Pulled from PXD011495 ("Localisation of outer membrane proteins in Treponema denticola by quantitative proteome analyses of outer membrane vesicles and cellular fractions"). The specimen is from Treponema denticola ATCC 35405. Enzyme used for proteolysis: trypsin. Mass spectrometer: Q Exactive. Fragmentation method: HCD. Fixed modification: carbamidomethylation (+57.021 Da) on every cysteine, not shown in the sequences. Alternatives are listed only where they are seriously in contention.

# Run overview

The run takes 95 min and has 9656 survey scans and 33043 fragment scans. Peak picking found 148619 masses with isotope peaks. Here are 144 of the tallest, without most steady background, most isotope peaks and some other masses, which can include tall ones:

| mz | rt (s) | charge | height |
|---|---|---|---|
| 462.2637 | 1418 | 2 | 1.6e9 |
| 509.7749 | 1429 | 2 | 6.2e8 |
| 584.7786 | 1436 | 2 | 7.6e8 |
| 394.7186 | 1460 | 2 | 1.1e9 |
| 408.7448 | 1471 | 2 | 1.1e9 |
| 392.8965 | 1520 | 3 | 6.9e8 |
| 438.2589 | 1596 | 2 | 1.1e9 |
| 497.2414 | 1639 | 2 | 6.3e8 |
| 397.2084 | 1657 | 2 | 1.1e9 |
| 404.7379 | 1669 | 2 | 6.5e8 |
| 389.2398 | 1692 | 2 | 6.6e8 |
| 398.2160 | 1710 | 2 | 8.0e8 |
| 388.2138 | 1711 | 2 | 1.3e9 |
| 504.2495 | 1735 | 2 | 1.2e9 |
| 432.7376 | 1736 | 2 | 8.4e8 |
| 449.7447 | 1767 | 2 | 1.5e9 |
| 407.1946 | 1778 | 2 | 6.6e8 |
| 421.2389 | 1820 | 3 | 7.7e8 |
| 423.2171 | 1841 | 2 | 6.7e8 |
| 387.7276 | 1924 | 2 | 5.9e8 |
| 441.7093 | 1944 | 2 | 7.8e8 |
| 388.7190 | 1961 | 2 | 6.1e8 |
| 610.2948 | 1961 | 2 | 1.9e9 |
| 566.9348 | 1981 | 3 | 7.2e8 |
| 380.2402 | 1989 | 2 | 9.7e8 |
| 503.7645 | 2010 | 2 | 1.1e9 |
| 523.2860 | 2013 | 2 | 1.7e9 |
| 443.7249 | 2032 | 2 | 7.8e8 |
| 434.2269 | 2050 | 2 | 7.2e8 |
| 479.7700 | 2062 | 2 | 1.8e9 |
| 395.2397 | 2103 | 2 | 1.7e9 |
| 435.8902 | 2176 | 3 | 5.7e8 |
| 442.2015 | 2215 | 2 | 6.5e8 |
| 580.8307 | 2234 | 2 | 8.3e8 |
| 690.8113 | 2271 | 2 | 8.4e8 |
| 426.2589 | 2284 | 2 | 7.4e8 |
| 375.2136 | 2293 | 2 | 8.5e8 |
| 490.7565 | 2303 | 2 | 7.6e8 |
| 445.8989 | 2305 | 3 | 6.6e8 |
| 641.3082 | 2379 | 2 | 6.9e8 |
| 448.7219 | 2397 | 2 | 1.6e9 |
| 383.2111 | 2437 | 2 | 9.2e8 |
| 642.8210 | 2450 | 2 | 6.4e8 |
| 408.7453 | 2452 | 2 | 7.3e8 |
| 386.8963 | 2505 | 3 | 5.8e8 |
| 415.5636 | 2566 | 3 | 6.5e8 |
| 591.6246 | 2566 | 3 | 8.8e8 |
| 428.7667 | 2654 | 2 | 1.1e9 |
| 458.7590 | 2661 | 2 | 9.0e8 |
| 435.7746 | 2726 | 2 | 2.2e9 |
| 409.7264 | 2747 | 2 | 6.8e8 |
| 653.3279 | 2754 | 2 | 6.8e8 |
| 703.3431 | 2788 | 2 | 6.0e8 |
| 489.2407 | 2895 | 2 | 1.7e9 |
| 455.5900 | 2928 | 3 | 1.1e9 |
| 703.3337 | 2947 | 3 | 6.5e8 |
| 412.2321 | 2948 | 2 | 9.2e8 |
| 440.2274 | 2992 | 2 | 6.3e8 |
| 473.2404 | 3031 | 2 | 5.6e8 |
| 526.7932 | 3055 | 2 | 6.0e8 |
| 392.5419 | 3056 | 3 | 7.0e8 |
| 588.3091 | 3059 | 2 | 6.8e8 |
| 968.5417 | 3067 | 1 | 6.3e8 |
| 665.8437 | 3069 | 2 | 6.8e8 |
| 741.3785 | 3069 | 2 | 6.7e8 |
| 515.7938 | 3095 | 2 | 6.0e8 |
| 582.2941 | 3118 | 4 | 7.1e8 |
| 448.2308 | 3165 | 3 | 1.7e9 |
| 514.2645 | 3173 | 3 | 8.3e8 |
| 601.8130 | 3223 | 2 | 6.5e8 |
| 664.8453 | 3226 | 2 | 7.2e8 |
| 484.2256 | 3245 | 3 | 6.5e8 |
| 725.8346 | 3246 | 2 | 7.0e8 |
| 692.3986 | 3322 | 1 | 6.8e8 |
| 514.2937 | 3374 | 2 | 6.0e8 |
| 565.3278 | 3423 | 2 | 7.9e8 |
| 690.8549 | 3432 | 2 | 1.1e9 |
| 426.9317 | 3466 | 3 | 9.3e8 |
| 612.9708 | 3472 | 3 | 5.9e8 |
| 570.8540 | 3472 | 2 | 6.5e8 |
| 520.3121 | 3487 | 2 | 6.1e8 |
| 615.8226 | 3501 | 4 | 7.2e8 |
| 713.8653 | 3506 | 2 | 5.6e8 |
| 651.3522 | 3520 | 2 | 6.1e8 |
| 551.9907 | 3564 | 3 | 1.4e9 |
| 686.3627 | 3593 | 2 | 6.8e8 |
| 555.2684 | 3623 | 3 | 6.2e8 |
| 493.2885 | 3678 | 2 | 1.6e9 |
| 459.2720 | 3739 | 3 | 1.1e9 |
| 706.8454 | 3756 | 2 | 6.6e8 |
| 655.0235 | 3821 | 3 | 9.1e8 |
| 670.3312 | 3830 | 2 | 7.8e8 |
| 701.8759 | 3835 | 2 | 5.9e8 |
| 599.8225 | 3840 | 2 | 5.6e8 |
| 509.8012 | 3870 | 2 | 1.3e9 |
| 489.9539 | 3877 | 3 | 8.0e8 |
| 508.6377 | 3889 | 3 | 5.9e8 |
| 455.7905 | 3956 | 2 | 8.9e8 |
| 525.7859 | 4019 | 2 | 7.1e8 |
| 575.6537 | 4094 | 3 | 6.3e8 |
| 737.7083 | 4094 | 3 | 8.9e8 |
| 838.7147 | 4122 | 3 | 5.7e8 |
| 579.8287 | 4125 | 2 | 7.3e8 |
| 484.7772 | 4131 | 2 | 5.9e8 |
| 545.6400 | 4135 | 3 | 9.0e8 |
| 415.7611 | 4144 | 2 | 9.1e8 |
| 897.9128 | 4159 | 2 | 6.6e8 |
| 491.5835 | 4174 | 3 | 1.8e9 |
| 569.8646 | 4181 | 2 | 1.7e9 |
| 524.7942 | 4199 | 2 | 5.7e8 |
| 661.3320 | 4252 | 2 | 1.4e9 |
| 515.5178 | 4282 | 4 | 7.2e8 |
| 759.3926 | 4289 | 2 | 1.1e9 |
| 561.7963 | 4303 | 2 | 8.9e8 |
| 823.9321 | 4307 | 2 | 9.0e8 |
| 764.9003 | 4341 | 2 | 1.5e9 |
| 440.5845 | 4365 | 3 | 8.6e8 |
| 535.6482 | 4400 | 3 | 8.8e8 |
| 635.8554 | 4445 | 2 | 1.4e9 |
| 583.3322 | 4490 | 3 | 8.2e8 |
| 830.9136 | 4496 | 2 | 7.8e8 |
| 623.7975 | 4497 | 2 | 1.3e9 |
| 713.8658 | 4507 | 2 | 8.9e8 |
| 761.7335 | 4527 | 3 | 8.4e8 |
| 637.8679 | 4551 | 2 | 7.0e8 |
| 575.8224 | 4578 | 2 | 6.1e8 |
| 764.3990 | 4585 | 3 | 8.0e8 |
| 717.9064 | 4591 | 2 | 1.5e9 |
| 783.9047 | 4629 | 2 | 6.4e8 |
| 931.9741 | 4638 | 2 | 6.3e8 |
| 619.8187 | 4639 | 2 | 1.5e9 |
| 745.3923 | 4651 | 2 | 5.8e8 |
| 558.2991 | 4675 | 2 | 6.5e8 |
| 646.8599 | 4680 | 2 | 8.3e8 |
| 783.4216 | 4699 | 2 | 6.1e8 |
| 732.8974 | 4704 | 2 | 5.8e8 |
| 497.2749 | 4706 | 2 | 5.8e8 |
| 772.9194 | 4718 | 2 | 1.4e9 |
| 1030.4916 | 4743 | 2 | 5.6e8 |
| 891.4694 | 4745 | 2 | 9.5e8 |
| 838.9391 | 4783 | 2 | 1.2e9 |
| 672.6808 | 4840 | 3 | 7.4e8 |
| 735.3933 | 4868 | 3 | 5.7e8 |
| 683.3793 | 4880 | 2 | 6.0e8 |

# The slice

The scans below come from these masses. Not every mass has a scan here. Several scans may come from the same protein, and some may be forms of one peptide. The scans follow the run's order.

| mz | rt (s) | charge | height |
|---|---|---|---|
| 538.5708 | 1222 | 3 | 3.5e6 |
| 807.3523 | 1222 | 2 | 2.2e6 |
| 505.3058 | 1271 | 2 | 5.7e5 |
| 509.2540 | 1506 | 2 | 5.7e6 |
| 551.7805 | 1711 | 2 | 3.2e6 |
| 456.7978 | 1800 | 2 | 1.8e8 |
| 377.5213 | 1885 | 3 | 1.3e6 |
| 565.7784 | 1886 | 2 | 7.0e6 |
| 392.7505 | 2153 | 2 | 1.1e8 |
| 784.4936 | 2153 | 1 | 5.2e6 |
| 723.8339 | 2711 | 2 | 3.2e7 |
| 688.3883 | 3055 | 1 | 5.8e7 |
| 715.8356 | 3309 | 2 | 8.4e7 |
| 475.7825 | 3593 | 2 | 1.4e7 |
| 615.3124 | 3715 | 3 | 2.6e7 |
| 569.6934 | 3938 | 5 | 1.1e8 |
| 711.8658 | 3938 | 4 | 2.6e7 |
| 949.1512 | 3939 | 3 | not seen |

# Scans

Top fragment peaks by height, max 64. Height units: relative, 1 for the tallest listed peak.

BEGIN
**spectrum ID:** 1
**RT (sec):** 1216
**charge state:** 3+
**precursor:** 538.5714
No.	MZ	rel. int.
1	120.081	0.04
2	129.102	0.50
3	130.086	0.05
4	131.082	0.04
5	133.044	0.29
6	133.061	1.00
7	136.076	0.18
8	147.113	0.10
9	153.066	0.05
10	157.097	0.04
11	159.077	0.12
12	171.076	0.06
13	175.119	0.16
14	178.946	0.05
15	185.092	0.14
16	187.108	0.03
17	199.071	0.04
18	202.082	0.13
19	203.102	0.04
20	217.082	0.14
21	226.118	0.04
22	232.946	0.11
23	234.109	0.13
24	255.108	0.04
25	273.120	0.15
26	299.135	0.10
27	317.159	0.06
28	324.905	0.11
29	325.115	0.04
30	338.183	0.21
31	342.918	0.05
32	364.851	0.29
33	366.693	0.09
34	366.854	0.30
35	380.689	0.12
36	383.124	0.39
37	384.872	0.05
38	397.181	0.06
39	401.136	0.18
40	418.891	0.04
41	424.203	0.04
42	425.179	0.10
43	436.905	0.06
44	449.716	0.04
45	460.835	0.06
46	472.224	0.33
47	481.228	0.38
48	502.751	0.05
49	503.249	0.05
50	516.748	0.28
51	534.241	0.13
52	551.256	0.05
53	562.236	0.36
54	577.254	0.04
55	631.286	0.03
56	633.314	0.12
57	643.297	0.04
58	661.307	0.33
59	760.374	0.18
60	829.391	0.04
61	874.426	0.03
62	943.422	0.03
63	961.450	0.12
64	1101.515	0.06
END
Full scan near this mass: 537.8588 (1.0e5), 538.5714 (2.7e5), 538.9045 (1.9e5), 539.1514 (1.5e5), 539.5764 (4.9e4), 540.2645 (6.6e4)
Matches: {"ASEHHVVSNASCTTN": "near certain, 99%"}
Protein: Glyceraldehyde-3-phosphate dehydrogenase (gap, Q73MM0)
Ion assignments: 131.082 = a2, 133.044 = imm(C(cam)), 133.061 = y1, 159.077 = b2, 185.092 = internal TT-H2O, 187.108 = internal VS, 202.082 = internal SN, 203.102 = internal TT, 217.082 = y2-NH3, 234.109 = y2, 255.108 = internal SNA-H2O, 273.120 = internal SNA, 380.689 = b7^2, 397.181 = a4, 424.203 = b8^2, 425.179 = b4, 472.224 = b9-H2O^2, 481.228 = b9^2, 516.748 = b10^2, 534.241 = a5, 551.256 = b11-H2O^2, 562.236 = b5, 633.314 = a6, 643.297 = b6-H2O, 661.307 = b6, 760.374 = b7, 829.391 = b8-H2O, 961.450 = b9, 1101.515 = b11-H2O

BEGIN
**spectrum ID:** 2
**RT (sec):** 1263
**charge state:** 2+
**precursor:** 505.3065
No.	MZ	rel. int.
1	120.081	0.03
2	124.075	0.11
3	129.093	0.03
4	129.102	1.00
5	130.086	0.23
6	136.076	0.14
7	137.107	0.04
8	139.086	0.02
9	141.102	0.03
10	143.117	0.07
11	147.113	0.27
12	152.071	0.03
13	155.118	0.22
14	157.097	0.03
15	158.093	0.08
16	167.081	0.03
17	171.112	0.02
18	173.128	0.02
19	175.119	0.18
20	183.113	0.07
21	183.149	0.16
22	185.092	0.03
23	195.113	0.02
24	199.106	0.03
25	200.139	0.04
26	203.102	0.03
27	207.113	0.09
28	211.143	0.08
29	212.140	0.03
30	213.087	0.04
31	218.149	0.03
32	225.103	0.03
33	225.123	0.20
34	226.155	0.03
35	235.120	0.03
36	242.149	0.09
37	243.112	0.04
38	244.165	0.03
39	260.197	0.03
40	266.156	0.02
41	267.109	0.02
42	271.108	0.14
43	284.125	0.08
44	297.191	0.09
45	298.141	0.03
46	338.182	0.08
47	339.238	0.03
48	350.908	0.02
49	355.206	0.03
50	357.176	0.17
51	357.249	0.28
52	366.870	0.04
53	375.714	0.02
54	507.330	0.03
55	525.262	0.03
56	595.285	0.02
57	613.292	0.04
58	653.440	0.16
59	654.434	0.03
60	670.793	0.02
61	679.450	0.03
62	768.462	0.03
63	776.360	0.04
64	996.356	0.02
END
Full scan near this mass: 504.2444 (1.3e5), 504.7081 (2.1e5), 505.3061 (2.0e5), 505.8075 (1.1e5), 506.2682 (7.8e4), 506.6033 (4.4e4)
Matches: {"(+26)-SKDPAKPIK": "very likely, 85%"}
Protein: Glyceraldehyde-3-phosphate dehydrogenase (gap, Q73MM0)
Ion assignments: 129.102 = y1-H2O, 130.086 = y1-NH3, 147.113 = y1, 225.123 = b2-NH3, 242.149 = b2, 260.197 = y2, 284.125 = internal DPA, 297.191 = internal PAK, 339.238 = y3-H2O, 357.176 = b3, 357.249 = y3, 375.714 = b7^2, 507.330 = internal PAKPI, 525.262 = b5, 653.440 = y6, 768.462 = y7

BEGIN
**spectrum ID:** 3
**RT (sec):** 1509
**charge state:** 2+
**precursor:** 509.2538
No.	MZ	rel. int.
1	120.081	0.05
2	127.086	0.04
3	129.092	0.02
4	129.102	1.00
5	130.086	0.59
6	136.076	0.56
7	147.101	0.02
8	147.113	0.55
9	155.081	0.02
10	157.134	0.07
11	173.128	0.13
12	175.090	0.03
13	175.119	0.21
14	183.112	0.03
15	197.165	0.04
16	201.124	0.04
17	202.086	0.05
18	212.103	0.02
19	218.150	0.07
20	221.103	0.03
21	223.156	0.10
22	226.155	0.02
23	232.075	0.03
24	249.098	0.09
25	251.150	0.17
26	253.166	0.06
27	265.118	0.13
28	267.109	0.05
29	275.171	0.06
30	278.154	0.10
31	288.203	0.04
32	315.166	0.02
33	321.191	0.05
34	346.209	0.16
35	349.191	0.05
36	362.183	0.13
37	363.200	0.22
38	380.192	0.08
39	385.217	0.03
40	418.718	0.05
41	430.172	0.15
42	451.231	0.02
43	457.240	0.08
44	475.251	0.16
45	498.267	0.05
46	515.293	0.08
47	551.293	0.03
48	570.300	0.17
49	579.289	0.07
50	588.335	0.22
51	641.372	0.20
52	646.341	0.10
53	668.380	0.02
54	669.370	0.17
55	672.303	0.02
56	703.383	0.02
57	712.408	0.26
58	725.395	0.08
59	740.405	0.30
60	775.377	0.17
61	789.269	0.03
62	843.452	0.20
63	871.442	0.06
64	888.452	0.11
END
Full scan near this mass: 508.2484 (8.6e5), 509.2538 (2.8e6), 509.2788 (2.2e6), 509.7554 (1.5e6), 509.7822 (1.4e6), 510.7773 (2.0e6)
Matches: {"YEHLEAGAK": "near certain, 99%"}
Protein: Glyceraldehyde-3-phosphate dehydrogenase (gap, Q73MM0)
Ion assignments: 129.102 = y1-H2O, 130.086 = y1-NH3, 136.076 = imm(Y), 147.113 = y1, 201.124 = y2-NH3, 218.150 = y2, 265.118 = a2, 275.171 = y3, 346.209 = y4, 362.183 = internal EHL-H2O, 363.200 = y7^2, 380.192 = internal EHL, 418.718 = y8-H2O^2, 430.172 = b3, 451.231 = internal HLEA, 457.240 = y5-H2O, 475.251 = y5, 588.335 = y6, 672.303 = b5, 725.395 = y7

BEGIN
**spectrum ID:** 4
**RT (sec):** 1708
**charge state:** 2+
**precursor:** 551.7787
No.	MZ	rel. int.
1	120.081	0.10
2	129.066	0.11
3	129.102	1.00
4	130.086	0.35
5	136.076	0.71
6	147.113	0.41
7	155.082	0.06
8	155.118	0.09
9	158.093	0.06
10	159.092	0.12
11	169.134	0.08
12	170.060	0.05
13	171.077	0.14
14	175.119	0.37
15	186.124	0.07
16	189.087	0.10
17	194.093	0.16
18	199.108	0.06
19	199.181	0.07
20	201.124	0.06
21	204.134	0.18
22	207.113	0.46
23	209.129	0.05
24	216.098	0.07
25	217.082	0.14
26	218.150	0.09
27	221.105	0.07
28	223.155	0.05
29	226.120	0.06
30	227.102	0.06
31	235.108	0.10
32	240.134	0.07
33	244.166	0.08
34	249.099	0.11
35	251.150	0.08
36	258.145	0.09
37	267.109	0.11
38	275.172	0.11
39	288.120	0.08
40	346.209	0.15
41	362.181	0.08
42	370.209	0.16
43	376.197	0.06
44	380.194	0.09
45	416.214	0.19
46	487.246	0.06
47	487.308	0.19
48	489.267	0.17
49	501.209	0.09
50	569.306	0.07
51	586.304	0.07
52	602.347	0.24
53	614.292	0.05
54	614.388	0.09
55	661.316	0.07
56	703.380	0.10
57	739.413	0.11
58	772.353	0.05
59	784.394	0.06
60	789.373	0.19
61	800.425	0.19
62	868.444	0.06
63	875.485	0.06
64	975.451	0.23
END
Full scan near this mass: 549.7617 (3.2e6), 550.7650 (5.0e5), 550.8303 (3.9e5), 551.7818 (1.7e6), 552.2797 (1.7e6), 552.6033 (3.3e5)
Against scan 3, this peptide measures about 85.05 Da heavier. Shared peaks include scan 3's y1, y2, y3 and y4.
Matches: {"AYEHLE(me)AGAK": "very likely, 90%"}
Protein: Glyceraldehyde-3-phosphate dehydrogenase (gap, Q73MM0)
Ion assignments: 129.102 = y1-H2O, 130.086 = y1-NH3, 136.076 = imm(Y), 147.113 = y1, 201.124 = y2-NH3, 207.113 = a2, 218.150 = y2, 235.108 = b2, 258.145 = y3-NH3, 275.172 = y3, 346.209 = y4, 362.181 = internal EHL-H2O, 370.209 = y7^2, 380.194 = internal EHL, 489.267 = y5, 501.209 = b4, 602.347 = y6, 614.292 = b5, 739.413 = y7

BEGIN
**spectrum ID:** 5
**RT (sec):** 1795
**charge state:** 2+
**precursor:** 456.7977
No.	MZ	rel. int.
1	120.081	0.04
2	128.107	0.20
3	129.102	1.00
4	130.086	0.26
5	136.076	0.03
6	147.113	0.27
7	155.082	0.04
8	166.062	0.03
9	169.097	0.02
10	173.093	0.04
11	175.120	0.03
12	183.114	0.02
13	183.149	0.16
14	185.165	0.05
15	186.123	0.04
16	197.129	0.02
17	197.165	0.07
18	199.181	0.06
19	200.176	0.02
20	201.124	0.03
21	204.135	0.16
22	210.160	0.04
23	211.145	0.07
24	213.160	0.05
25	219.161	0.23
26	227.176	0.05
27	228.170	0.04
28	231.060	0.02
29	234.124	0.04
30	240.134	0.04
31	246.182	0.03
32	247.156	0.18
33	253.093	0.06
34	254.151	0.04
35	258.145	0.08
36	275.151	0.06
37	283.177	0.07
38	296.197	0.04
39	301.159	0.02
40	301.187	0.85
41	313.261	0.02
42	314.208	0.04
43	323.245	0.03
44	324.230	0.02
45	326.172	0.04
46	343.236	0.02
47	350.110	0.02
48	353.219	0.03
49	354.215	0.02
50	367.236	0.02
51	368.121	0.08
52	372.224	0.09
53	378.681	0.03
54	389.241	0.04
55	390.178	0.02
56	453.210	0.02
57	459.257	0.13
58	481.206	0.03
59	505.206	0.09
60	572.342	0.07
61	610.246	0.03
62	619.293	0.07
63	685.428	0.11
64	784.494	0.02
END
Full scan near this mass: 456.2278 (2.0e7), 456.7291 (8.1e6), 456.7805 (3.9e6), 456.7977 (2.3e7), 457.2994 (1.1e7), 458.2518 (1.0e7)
Matches: {"KVIISAPGK": "near certain, 99%"}
Protein: Glyceraldehyde-3-phosphate dehydrogenase (gap, Q73MM0)
Ion assignments: 129.102 = y1-H2O, 130.086 = y1-NH3, 147.113 = y1, 155.082 = internal PG, 169.097 = internal AP, 183.114 = internal IS-H2O, 185.165 = internal VI-CO, 186.123 = y2-H2O, 199.181 = internal II-CO, 200.176 = a2, 201.124 = internal IS, 204.135 = y2, 210.160 = b2-H2O, 211.145 = b2-NH3, 213.160 = internal VI, 219.161 = b4-NH3^2, 227.176 = internal II, 228.170 = b2, 283.177 = y3-H2O, 296.197 = internal IIS-H2O, 301.187 = y3, 313.261 = a3, 314.208 = internal IIS, 323.245 = b3-H2O, 324.230 = b3-NH3, 354.215 = y4-H2O, 372.224 = y4, 459.257 = y5, 572.342 = y6, 685.428 = y7, 784.494 = y8

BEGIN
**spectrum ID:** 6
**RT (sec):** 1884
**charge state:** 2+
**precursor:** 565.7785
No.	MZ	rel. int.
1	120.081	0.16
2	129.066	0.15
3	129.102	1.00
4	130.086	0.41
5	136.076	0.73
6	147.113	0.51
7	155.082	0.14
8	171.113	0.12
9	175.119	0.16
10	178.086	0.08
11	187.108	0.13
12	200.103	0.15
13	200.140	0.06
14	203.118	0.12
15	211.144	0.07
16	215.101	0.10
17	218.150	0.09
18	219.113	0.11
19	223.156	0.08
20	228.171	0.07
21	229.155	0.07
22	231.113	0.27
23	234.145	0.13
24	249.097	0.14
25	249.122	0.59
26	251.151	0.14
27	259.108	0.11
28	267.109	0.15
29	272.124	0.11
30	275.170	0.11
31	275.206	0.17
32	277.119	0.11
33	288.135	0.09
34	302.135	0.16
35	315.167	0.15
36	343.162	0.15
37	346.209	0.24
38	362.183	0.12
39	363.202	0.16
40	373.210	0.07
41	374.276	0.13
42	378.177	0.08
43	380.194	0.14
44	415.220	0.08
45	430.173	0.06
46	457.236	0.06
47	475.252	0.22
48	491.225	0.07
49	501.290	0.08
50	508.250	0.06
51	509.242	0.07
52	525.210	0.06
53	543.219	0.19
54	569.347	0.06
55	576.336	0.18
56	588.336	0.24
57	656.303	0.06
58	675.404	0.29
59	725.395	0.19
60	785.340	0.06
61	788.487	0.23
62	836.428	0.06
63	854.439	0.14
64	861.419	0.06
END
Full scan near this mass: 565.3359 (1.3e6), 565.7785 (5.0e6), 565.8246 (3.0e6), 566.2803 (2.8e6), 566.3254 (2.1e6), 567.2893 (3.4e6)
Relative to scan 4, this peptide measures about 28.00 Da heavier. The peaks in common include that scan's y1, y2, y3 and y4.
Matches: {"(ac)-AYEHLEAGAK": "very likely, 85%"}
Protein: Glyceraldehyde-3-phosphate dehydrogenase (gap, Q73MM0)
Ion assignments: 129.066 = internal AG, 129.102 = y1-H2O, 130.086 = y1-NH3, 136.076 = imm(Y), 147.113 = y1, 200.103 = internal AGA, 200.140 = y2-H2O, 218.150 = y2, 223.156 = internal HL-CO, 249.097 = internal EH-H2O, 249.122 = a2, 251.151 = internal HL, 259.108 = b2-H2O, 267.109 = internal EH, 275.170 = y3, 277.119 = b2, 346.209 = y4, 362.183 = internal EHL-H2O, 363.202 = y7^2, 380.194 = internal EHL, 430.173 = internal YEH, 475.252 = y5, 525.210 = b4-H2O, 543.219 = b4, 588.336 = y6, 656.303 = b5, 725.395 = y7, 785.340 = b6, 836.428 = y8-H2O, 854.439 = y8

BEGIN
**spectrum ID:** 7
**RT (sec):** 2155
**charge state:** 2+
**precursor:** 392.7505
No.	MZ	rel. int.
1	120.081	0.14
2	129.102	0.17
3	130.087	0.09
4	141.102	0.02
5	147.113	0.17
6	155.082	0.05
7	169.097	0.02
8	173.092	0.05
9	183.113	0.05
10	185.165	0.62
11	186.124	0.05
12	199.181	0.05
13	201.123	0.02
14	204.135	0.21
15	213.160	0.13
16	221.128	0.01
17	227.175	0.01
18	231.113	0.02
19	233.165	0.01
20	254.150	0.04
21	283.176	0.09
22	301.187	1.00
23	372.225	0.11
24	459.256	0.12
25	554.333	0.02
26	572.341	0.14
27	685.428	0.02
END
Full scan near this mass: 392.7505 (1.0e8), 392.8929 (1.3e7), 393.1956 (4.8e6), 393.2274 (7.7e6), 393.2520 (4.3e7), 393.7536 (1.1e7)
Against scan 5, this peptide measures about 128.09 Da lighter. Shared peaks include scan 5's y1, y2, y3, y4, y5, y6 and y7.
Matches: {"VIISAPGK": "near certain, 99%"}
Protein: Glyceraldehyde-3-phosphate dehydrogenase (gap, Q73MM0)
Ion assignments: 129.102 = y1-H2O, 130.087 = y1-NH3, 141.102 = internal AP-CO, 147.113 = y1, 155.082 = internal PG, 169.097 = internal AP, 183.113 = internal IS-H2O, 185.165 = a2, 186.124 = y2-H2O, 199.181 = internal II-CO, 201.123 = internal IS, 204.135 = y2, 213.160 = b2, 221.128 = y5-H2O^2, 227.175 = internal II, 283.176 = y3-H2O, 301.187 = y3, 372.225 = y4, 459.256 = y5, 554.333 = y6-H2O, 572.341 = y6, 685.428 = y7

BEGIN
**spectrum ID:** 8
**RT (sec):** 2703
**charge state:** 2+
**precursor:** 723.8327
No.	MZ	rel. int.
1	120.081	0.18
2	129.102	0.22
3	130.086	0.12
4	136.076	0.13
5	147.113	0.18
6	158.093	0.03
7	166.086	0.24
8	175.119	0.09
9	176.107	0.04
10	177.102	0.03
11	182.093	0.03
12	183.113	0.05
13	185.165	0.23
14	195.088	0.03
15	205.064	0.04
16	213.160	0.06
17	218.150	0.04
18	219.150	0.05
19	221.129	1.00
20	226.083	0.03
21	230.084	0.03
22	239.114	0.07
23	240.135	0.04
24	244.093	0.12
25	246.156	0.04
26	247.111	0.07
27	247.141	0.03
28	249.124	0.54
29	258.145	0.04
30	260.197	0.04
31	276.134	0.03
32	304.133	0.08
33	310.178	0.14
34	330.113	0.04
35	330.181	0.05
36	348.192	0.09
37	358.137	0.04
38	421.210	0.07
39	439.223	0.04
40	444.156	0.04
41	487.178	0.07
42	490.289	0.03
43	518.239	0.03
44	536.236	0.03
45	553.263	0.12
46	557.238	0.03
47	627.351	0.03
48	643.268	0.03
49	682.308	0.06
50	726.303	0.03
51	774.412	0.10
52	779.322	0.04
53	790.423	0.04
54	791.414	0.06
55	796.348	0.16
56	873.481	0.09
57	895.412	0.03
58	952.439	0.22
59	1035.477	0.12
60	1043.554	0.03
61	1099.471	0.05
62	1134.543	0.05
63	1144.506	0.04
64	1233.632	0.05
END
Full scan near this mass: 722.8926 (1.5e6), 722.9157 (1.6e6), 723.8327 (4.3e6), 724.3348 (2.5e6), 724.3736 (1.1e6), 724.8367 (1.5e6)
Matches: {"TFVM(ox)GVNENEYK": "near certain, 99%"}
Protein: Glyceraldehyde-3-phosphate dehydrogenase (gap, Q73MM0)
Ion assignments: 120.081 = imm(F), 129.102 = y1-H2O, 130.086 = y1-NH3, 136.076 = imm(Y), 147.113 = y1, 205.064 = internal M(ox)G, 221.129 = a2, 226.083 = internal NE-H2O, 244.093 = internal NE, 247.111 = internal VM(ox), 249.124 = b2, 304.133 = internal VM(ox)G, 310.178 = y2, 330.181 = b3-H2O, 348.192 = b3, 358.137 = internal NEN, 421.210 = y3-H2O, 439.223 = y3, 487.178 = internal NENE, 536.236 = y4-NH3, 553.263 = y4, 682.308 = y5, 779.322 = y6-NH3, 796.348 = y6, 895.412 = y7, 952.439 = y8, 1035.477 = y9-CH4SO, 1099.471 = y9, 1134.543 = y10-CH4SO

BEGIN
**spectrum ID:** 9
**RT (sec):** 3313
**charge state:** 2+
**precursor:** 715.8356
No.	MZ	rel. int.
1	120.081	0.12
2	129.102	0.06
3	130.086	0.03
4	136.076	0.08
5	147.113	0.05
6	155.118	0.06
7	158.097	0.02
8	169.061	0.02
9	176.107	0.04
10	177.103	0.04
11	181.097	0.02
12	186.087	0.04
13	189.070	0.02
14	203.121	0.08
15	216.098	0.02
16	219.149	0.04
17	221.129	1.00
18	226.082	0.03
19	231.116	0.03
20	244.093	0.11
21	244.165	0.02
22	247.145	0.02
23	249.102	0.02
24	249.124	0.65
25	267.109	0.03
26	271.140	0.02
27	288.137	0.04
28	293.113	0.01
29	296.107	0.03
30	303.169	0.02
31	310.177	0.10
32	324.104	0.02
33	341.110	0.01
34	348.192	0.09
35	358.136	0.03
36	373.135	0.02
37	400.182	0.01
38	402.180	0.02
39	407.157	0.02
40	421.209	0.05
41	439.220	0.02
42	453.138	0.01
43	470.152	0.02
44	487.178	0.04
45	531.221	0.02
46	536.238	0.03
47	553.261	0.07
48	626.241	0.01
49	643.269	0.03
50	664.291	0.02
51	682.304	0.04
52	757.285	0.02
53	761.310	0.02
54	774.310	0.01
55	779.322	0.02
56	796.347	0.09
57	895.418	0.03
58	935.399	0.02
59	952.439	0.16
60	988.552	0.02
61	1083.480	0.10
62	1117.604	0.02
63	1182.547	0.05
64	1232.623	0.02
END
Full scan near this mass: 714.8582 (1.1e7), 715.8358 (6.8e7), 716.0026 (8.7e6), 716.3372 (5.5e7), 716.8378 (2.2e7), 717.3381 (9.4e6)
Compared with scan 8, the neutral mass is about 15.99 Da lighter. Shared peaks include that scan's y1, y2, y3, y4, y5, y6, y7 and y8. Moved by the same mass: scan 8's y9 to 1083.480.
Matches: {"TFVMGVNENEYK": "near certain, 99%"}
Protein: Glyceraldehyde-3-phosphate dehydrogenase (gap, Q73MM0)
Ion assignments: 120.081 = imm(F), 129.102 = y1-H2O, 130.086 = y1-NH3, 136.076 = imm(Y), 147.113 = y1, 189.070 = internal MG, 216.098 = internal NE-CO, 219.149 = internal FV-CO, 221.129 = a2, 226.082 = internal NE-H2O, 231.116 = b2-H2O, 244.093 = internal NE, 247.145 = internal FV, 249.124 = b2, 271.140 = internal GVN, 288.137 = internal VMG, 293.113 = internal EY, 310.177 = y2, 348.192 = b3, 358.136 = internal NEN, 373.135 = internal ENE, 400.182 = internal GVNE, 402.180 = internal MGVN, 407.157 = internal NEY, 421.209 = y3-H2O, 439.220 = y3, 487.178 = internal NENE, 536.238 = y4-NH3, 553.261 = y4, 664.291 = y5-H2O, 682.304 = y5, 779.322 = y6-NH3, 796.347 = y6, 895.418 = y7, 952.439 = y8, 1083.480 = y9, 1182.547 = y10

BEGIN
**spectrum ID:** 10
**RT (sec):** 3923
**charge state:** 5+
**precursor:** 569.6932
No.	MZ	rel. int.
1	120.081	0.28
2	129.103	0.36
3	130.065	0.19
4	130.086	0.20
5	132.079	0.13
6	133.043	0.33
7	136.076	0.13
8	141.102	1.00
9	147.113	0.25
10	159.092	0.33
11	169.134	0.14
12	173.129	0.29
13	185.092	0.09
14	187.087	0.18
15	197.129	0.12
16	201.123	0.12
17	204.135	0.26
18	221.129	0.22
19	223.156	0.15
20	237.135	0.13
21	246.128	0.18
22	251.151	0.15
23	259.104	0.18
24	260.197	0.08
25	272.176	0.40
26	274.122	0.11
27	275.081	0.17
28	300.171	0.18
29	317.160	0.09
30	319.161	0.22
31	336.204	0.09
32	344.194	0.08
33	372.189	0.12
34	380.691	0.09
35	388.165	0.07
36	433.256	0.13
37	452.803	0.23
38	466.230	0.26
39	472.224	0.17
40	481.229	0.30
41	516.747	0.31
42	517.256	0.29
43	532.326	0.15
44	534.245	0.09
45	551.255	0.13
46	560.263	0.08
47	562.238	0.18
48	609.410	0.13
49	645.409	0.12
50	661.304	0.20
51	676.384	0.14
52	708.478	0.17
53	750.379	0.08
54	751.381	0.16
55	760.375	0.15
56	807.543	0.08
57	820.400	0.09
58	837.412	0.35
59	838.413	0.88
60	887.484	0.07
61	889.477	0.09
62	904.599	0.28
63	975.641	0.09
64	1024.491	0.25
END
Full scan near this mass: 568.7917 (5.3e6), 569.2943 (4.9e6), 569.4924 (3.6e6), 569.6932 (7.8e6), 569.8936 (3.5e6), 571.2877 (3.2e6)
Matches: {"ASEHHVVSNASCTTNCLAPVVHVLLK picked at isotope +1": "near certain, 98%"}
Protein: Glyceraldehyde-3-phosphate dehydrogenase (gap, Q73MM0)
Ion assignments: 129.103 = y1-H2O, 130.086 = y1-NH3, 133.043 = imm(C(cam)), 147.113 = y1, 260.197 = y2, 336.204 = internal HVV, 372.189 = internal VSNA, 380.691 = b7^2, 388.165 = internal NCL, 433.256 = internal PVVH, 452.803 = y8^2, 472.224 = b9-H2O^2, 481.229 = b9^2, 516.747 = b10^2, 532.326 = internal PVVHV, 534.245 = a5, 551.255 = b11-H2O^2, 560.263 = b11^2, 562.238 = b5, 609.410 = y5, 645.409 = internal PVVHVL, 661.304 = b6, 708.478 = y6, 760.375 = b7, 807.543 = y7, 904.599 = y8, 975.641 = y9

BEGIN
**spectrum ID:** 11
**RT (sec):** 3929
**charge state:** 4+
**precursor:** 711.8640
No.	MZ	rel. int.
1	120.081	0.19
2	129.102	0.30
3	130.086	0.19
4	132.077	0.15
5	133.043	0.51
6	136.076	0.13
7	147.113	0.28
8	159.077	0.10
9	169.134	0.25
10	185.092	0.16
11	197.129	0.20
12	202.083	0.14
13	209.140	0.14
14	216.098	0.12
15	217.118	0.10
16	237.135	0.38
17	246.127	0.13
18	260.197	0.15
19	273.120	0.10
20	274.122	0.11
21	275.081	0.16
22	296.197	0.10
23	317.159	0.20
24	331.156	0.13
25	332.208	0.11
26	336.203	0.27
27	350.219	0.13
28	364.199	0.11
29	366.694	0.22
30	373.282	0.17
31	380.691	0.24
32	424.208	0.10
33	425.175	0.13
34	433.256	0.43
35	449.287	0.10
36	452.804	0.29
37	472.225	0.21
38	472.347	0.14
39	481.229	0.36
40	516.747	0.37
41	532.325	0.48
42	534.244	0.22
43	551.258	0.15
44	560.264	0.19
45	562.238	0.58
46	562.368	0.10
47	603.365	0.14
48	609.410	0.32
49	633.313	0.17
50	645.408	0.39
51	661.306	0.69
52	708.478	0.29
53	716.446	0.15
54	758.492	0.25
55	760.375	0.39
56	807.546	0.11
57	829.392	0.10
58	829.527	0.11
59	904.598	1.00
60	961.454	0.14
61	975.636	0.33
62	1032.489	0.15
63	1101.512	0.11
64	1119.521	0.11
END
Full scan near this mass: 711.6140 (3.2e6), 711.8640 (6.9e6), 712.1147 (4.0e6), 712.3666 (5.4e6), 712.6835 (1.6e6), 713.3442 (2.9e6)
Matches: {"ASEHHVVSNASCTTNCLAPVVHVLLK picked at isotope +1": "near certain, 98%"}
Protein: Glyceraldehyde-3-phosphate dehydrogenase (gap, Q73MM0)
Ion assignments: 129.102 = y1-H2O, 130.086 = y1-NH3, 133.043 = imm(C(cam)), 147.113 = y1, 159.077 = b2, 169.134 = internal PV-CO, 197.129 = internal PV, 202.083 = internal SN, 209.140 = internal HV-CO, 216.098 = internal TN, 237.135 = internal HV, 246.127 = internal CL-CO, 260.197 = y2, 273.120 = internal SNA, 274.122 = internal CL, 275.081 = internal NC, 296.197 = internal PVV, 331.156 = b6^2, 336.203 = internal HVV, 350.219 = internal HVL, 373.282 = y3, 380.691 = b7^2, 424.208 = b8^2, 425.175 = b4, 433.256 = internal PVVH, 449.287 = internal VHVL, 452.804 = y8^2, 472.225 = b9-H2O^2, 472.347 = y4, 481.229 = b9^2, 516.747 = b10^2, 532.325 = internal PVVHV, 534.244 = a5, 551.258 = b11-H2O^2, 560.264 = b11^2, 562.238 = b5, 609.410 = y5, 633.313 = a6, 645.408 = internal PVVHVL, 661.306 = b6, 708.478 = y6, 760.375 = b7, 807.546 = y7, 829.392 = b8-H2O, 904.598 = y8, 961.454 = b9, 975.636 = y9, 1032.489 = b10, 1101.512 = b11-H2O, 1119.521 = b11

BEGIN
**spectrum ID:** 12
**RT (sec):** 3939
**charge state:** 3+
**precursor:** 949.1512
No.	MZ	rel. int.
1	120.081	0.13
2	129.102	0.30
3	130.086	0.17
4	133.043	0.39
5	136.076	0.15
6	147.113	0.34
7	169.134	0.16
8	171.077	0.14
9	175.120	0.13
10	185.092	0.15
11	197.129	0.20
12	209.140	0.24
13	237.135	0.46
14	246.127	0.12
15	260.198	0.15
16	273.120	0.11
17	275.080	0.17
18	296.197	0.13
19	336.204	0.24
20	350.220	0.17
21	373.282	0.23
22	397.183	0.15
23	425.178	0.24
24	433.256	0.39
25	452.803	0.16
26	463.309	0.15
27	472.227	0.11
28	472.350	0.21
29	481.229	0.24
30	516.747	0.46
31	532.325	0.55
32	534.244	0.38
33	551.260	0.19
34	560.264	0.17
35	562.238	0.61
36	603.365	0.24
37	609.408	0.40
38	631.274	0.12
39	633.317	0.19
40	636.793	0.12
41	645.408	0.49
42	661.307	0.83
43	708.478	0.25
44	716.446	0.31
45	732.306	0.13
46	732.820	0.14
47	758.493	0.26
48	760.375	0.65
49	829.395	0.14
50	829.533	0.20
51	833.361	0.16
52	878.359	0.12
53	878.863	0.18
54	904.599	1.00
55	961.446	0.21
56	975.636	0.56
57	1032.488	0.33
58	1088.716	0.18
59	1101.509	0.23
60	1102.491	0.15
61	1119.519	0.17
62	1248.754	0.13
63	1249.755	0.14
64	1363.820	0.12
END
Matches: {"ASEHHVVSNASCTTNCLAPVVHVLLK picked at isotope +2": "near certain, 98%"}
Protein: Glyceraldehyde-3-phosphate dehydrogenase (gap, Q73MM0)
Ion assignments: 129.102 = y1-H2O, 130.086 = y1-NH3, 133.043 = imm(C(cam)), 147.113 = y1, 169.134 = internal PV-CO, 197.129 = internal PV, 209.140 = internal HV-CO, 237.135 = internal HV, 260.198 = y2, 273.120 = internal SNA, 275.080 = internal NC, 296.197 = internal PVV, 336.204 = internal HVV, 350.220 = internal HVL, 373.282 = y3, 397.183 = a4, 425.178 = b4, 433.256 = internal PVVH, 452.803 = y8^2, 472.227 = b9-H2O^2, 472.350 = y4, 481.229 = b9^2, 516.747 = b10^2, 532.325 = internal PVVHV, 534.244 = a5, 551.260 = b11-H2O^2, 560.264 = b11^2, 562.238 = b5, 609.408 = y5, 631.274 = b12-H2O^2, 645.408 = internal PVVHVL, 661.307 = b6, 708.478 = y6, 732.820 = b14-NH3^2, 760.375 = b7, 829.395 = b8-H2O, 878.359 = b16^2, 878.863 = b16^2 13C, 904.599 = y8, 961.446 = b9, 975.636 = y9, 1032.488 = b10, 1088.716 = y10, 1101.509 = b11-H2O, 1102.491 = b11-NH3, 1119.519 = b11, 1248.754 = y11, 1249.755 = y11 13C

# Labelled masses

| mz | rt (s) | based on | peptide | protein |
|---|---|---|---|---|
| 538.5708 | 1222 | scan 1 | ASEHHVVSNASCTTN | gap |
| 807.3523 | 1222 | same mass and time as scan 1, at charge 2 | ASEHHVVSNASCTTN | gap |
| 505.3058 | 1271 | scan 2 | (+26)-SKDPAKPIK | gap |
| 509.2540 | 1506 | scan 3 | YEHLEAGAK | gap |
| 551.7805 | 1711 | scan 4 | AYEHLE(me)AGAK | gap |
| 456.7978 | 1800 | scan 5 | KVIISAPGK | gap |
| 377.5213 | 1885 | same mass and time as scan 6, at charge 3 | (ac)-AYEHLEAGAK | gap |
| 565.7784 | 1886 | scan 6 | (ac)-AYEHLEAGAK | gap |
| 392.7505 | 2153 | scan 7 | VIISAPGK | gap |
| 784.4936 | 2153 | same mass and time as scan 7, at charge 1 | VIISAPGK | gap |
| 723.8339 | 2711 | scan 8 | TFVM(ox)GVNENEYK | gap |
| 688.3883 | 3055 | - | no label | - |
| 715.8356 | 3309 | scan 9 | TFVMGVNENEYK | gap |
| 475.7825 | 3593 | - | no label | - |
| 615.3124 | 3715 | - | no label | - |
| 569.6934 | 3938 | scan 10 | ASEHHVVSNASCTTNCLAPVVHVLLK picked at isotope +1 | gap |
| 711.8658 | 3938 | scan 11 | ASEHHVVSNASCTTNCLAPVVHVLLK picked at isotope +1 | gap |
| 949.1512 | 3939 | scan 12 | ASEHHVVSNASCTTNCLAPVVHVLLK picked at isotope +2 | gap |

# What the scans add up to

- Scans 1, 2, 3, 4, 5, 6, 7, 8, 9, 10, 11 and 12: 8 peptides of Glyceraldehyde-3-phosphate dehydrogenase (gap, Q73MM0). These scans cover residues 112-177 of its 349 residues.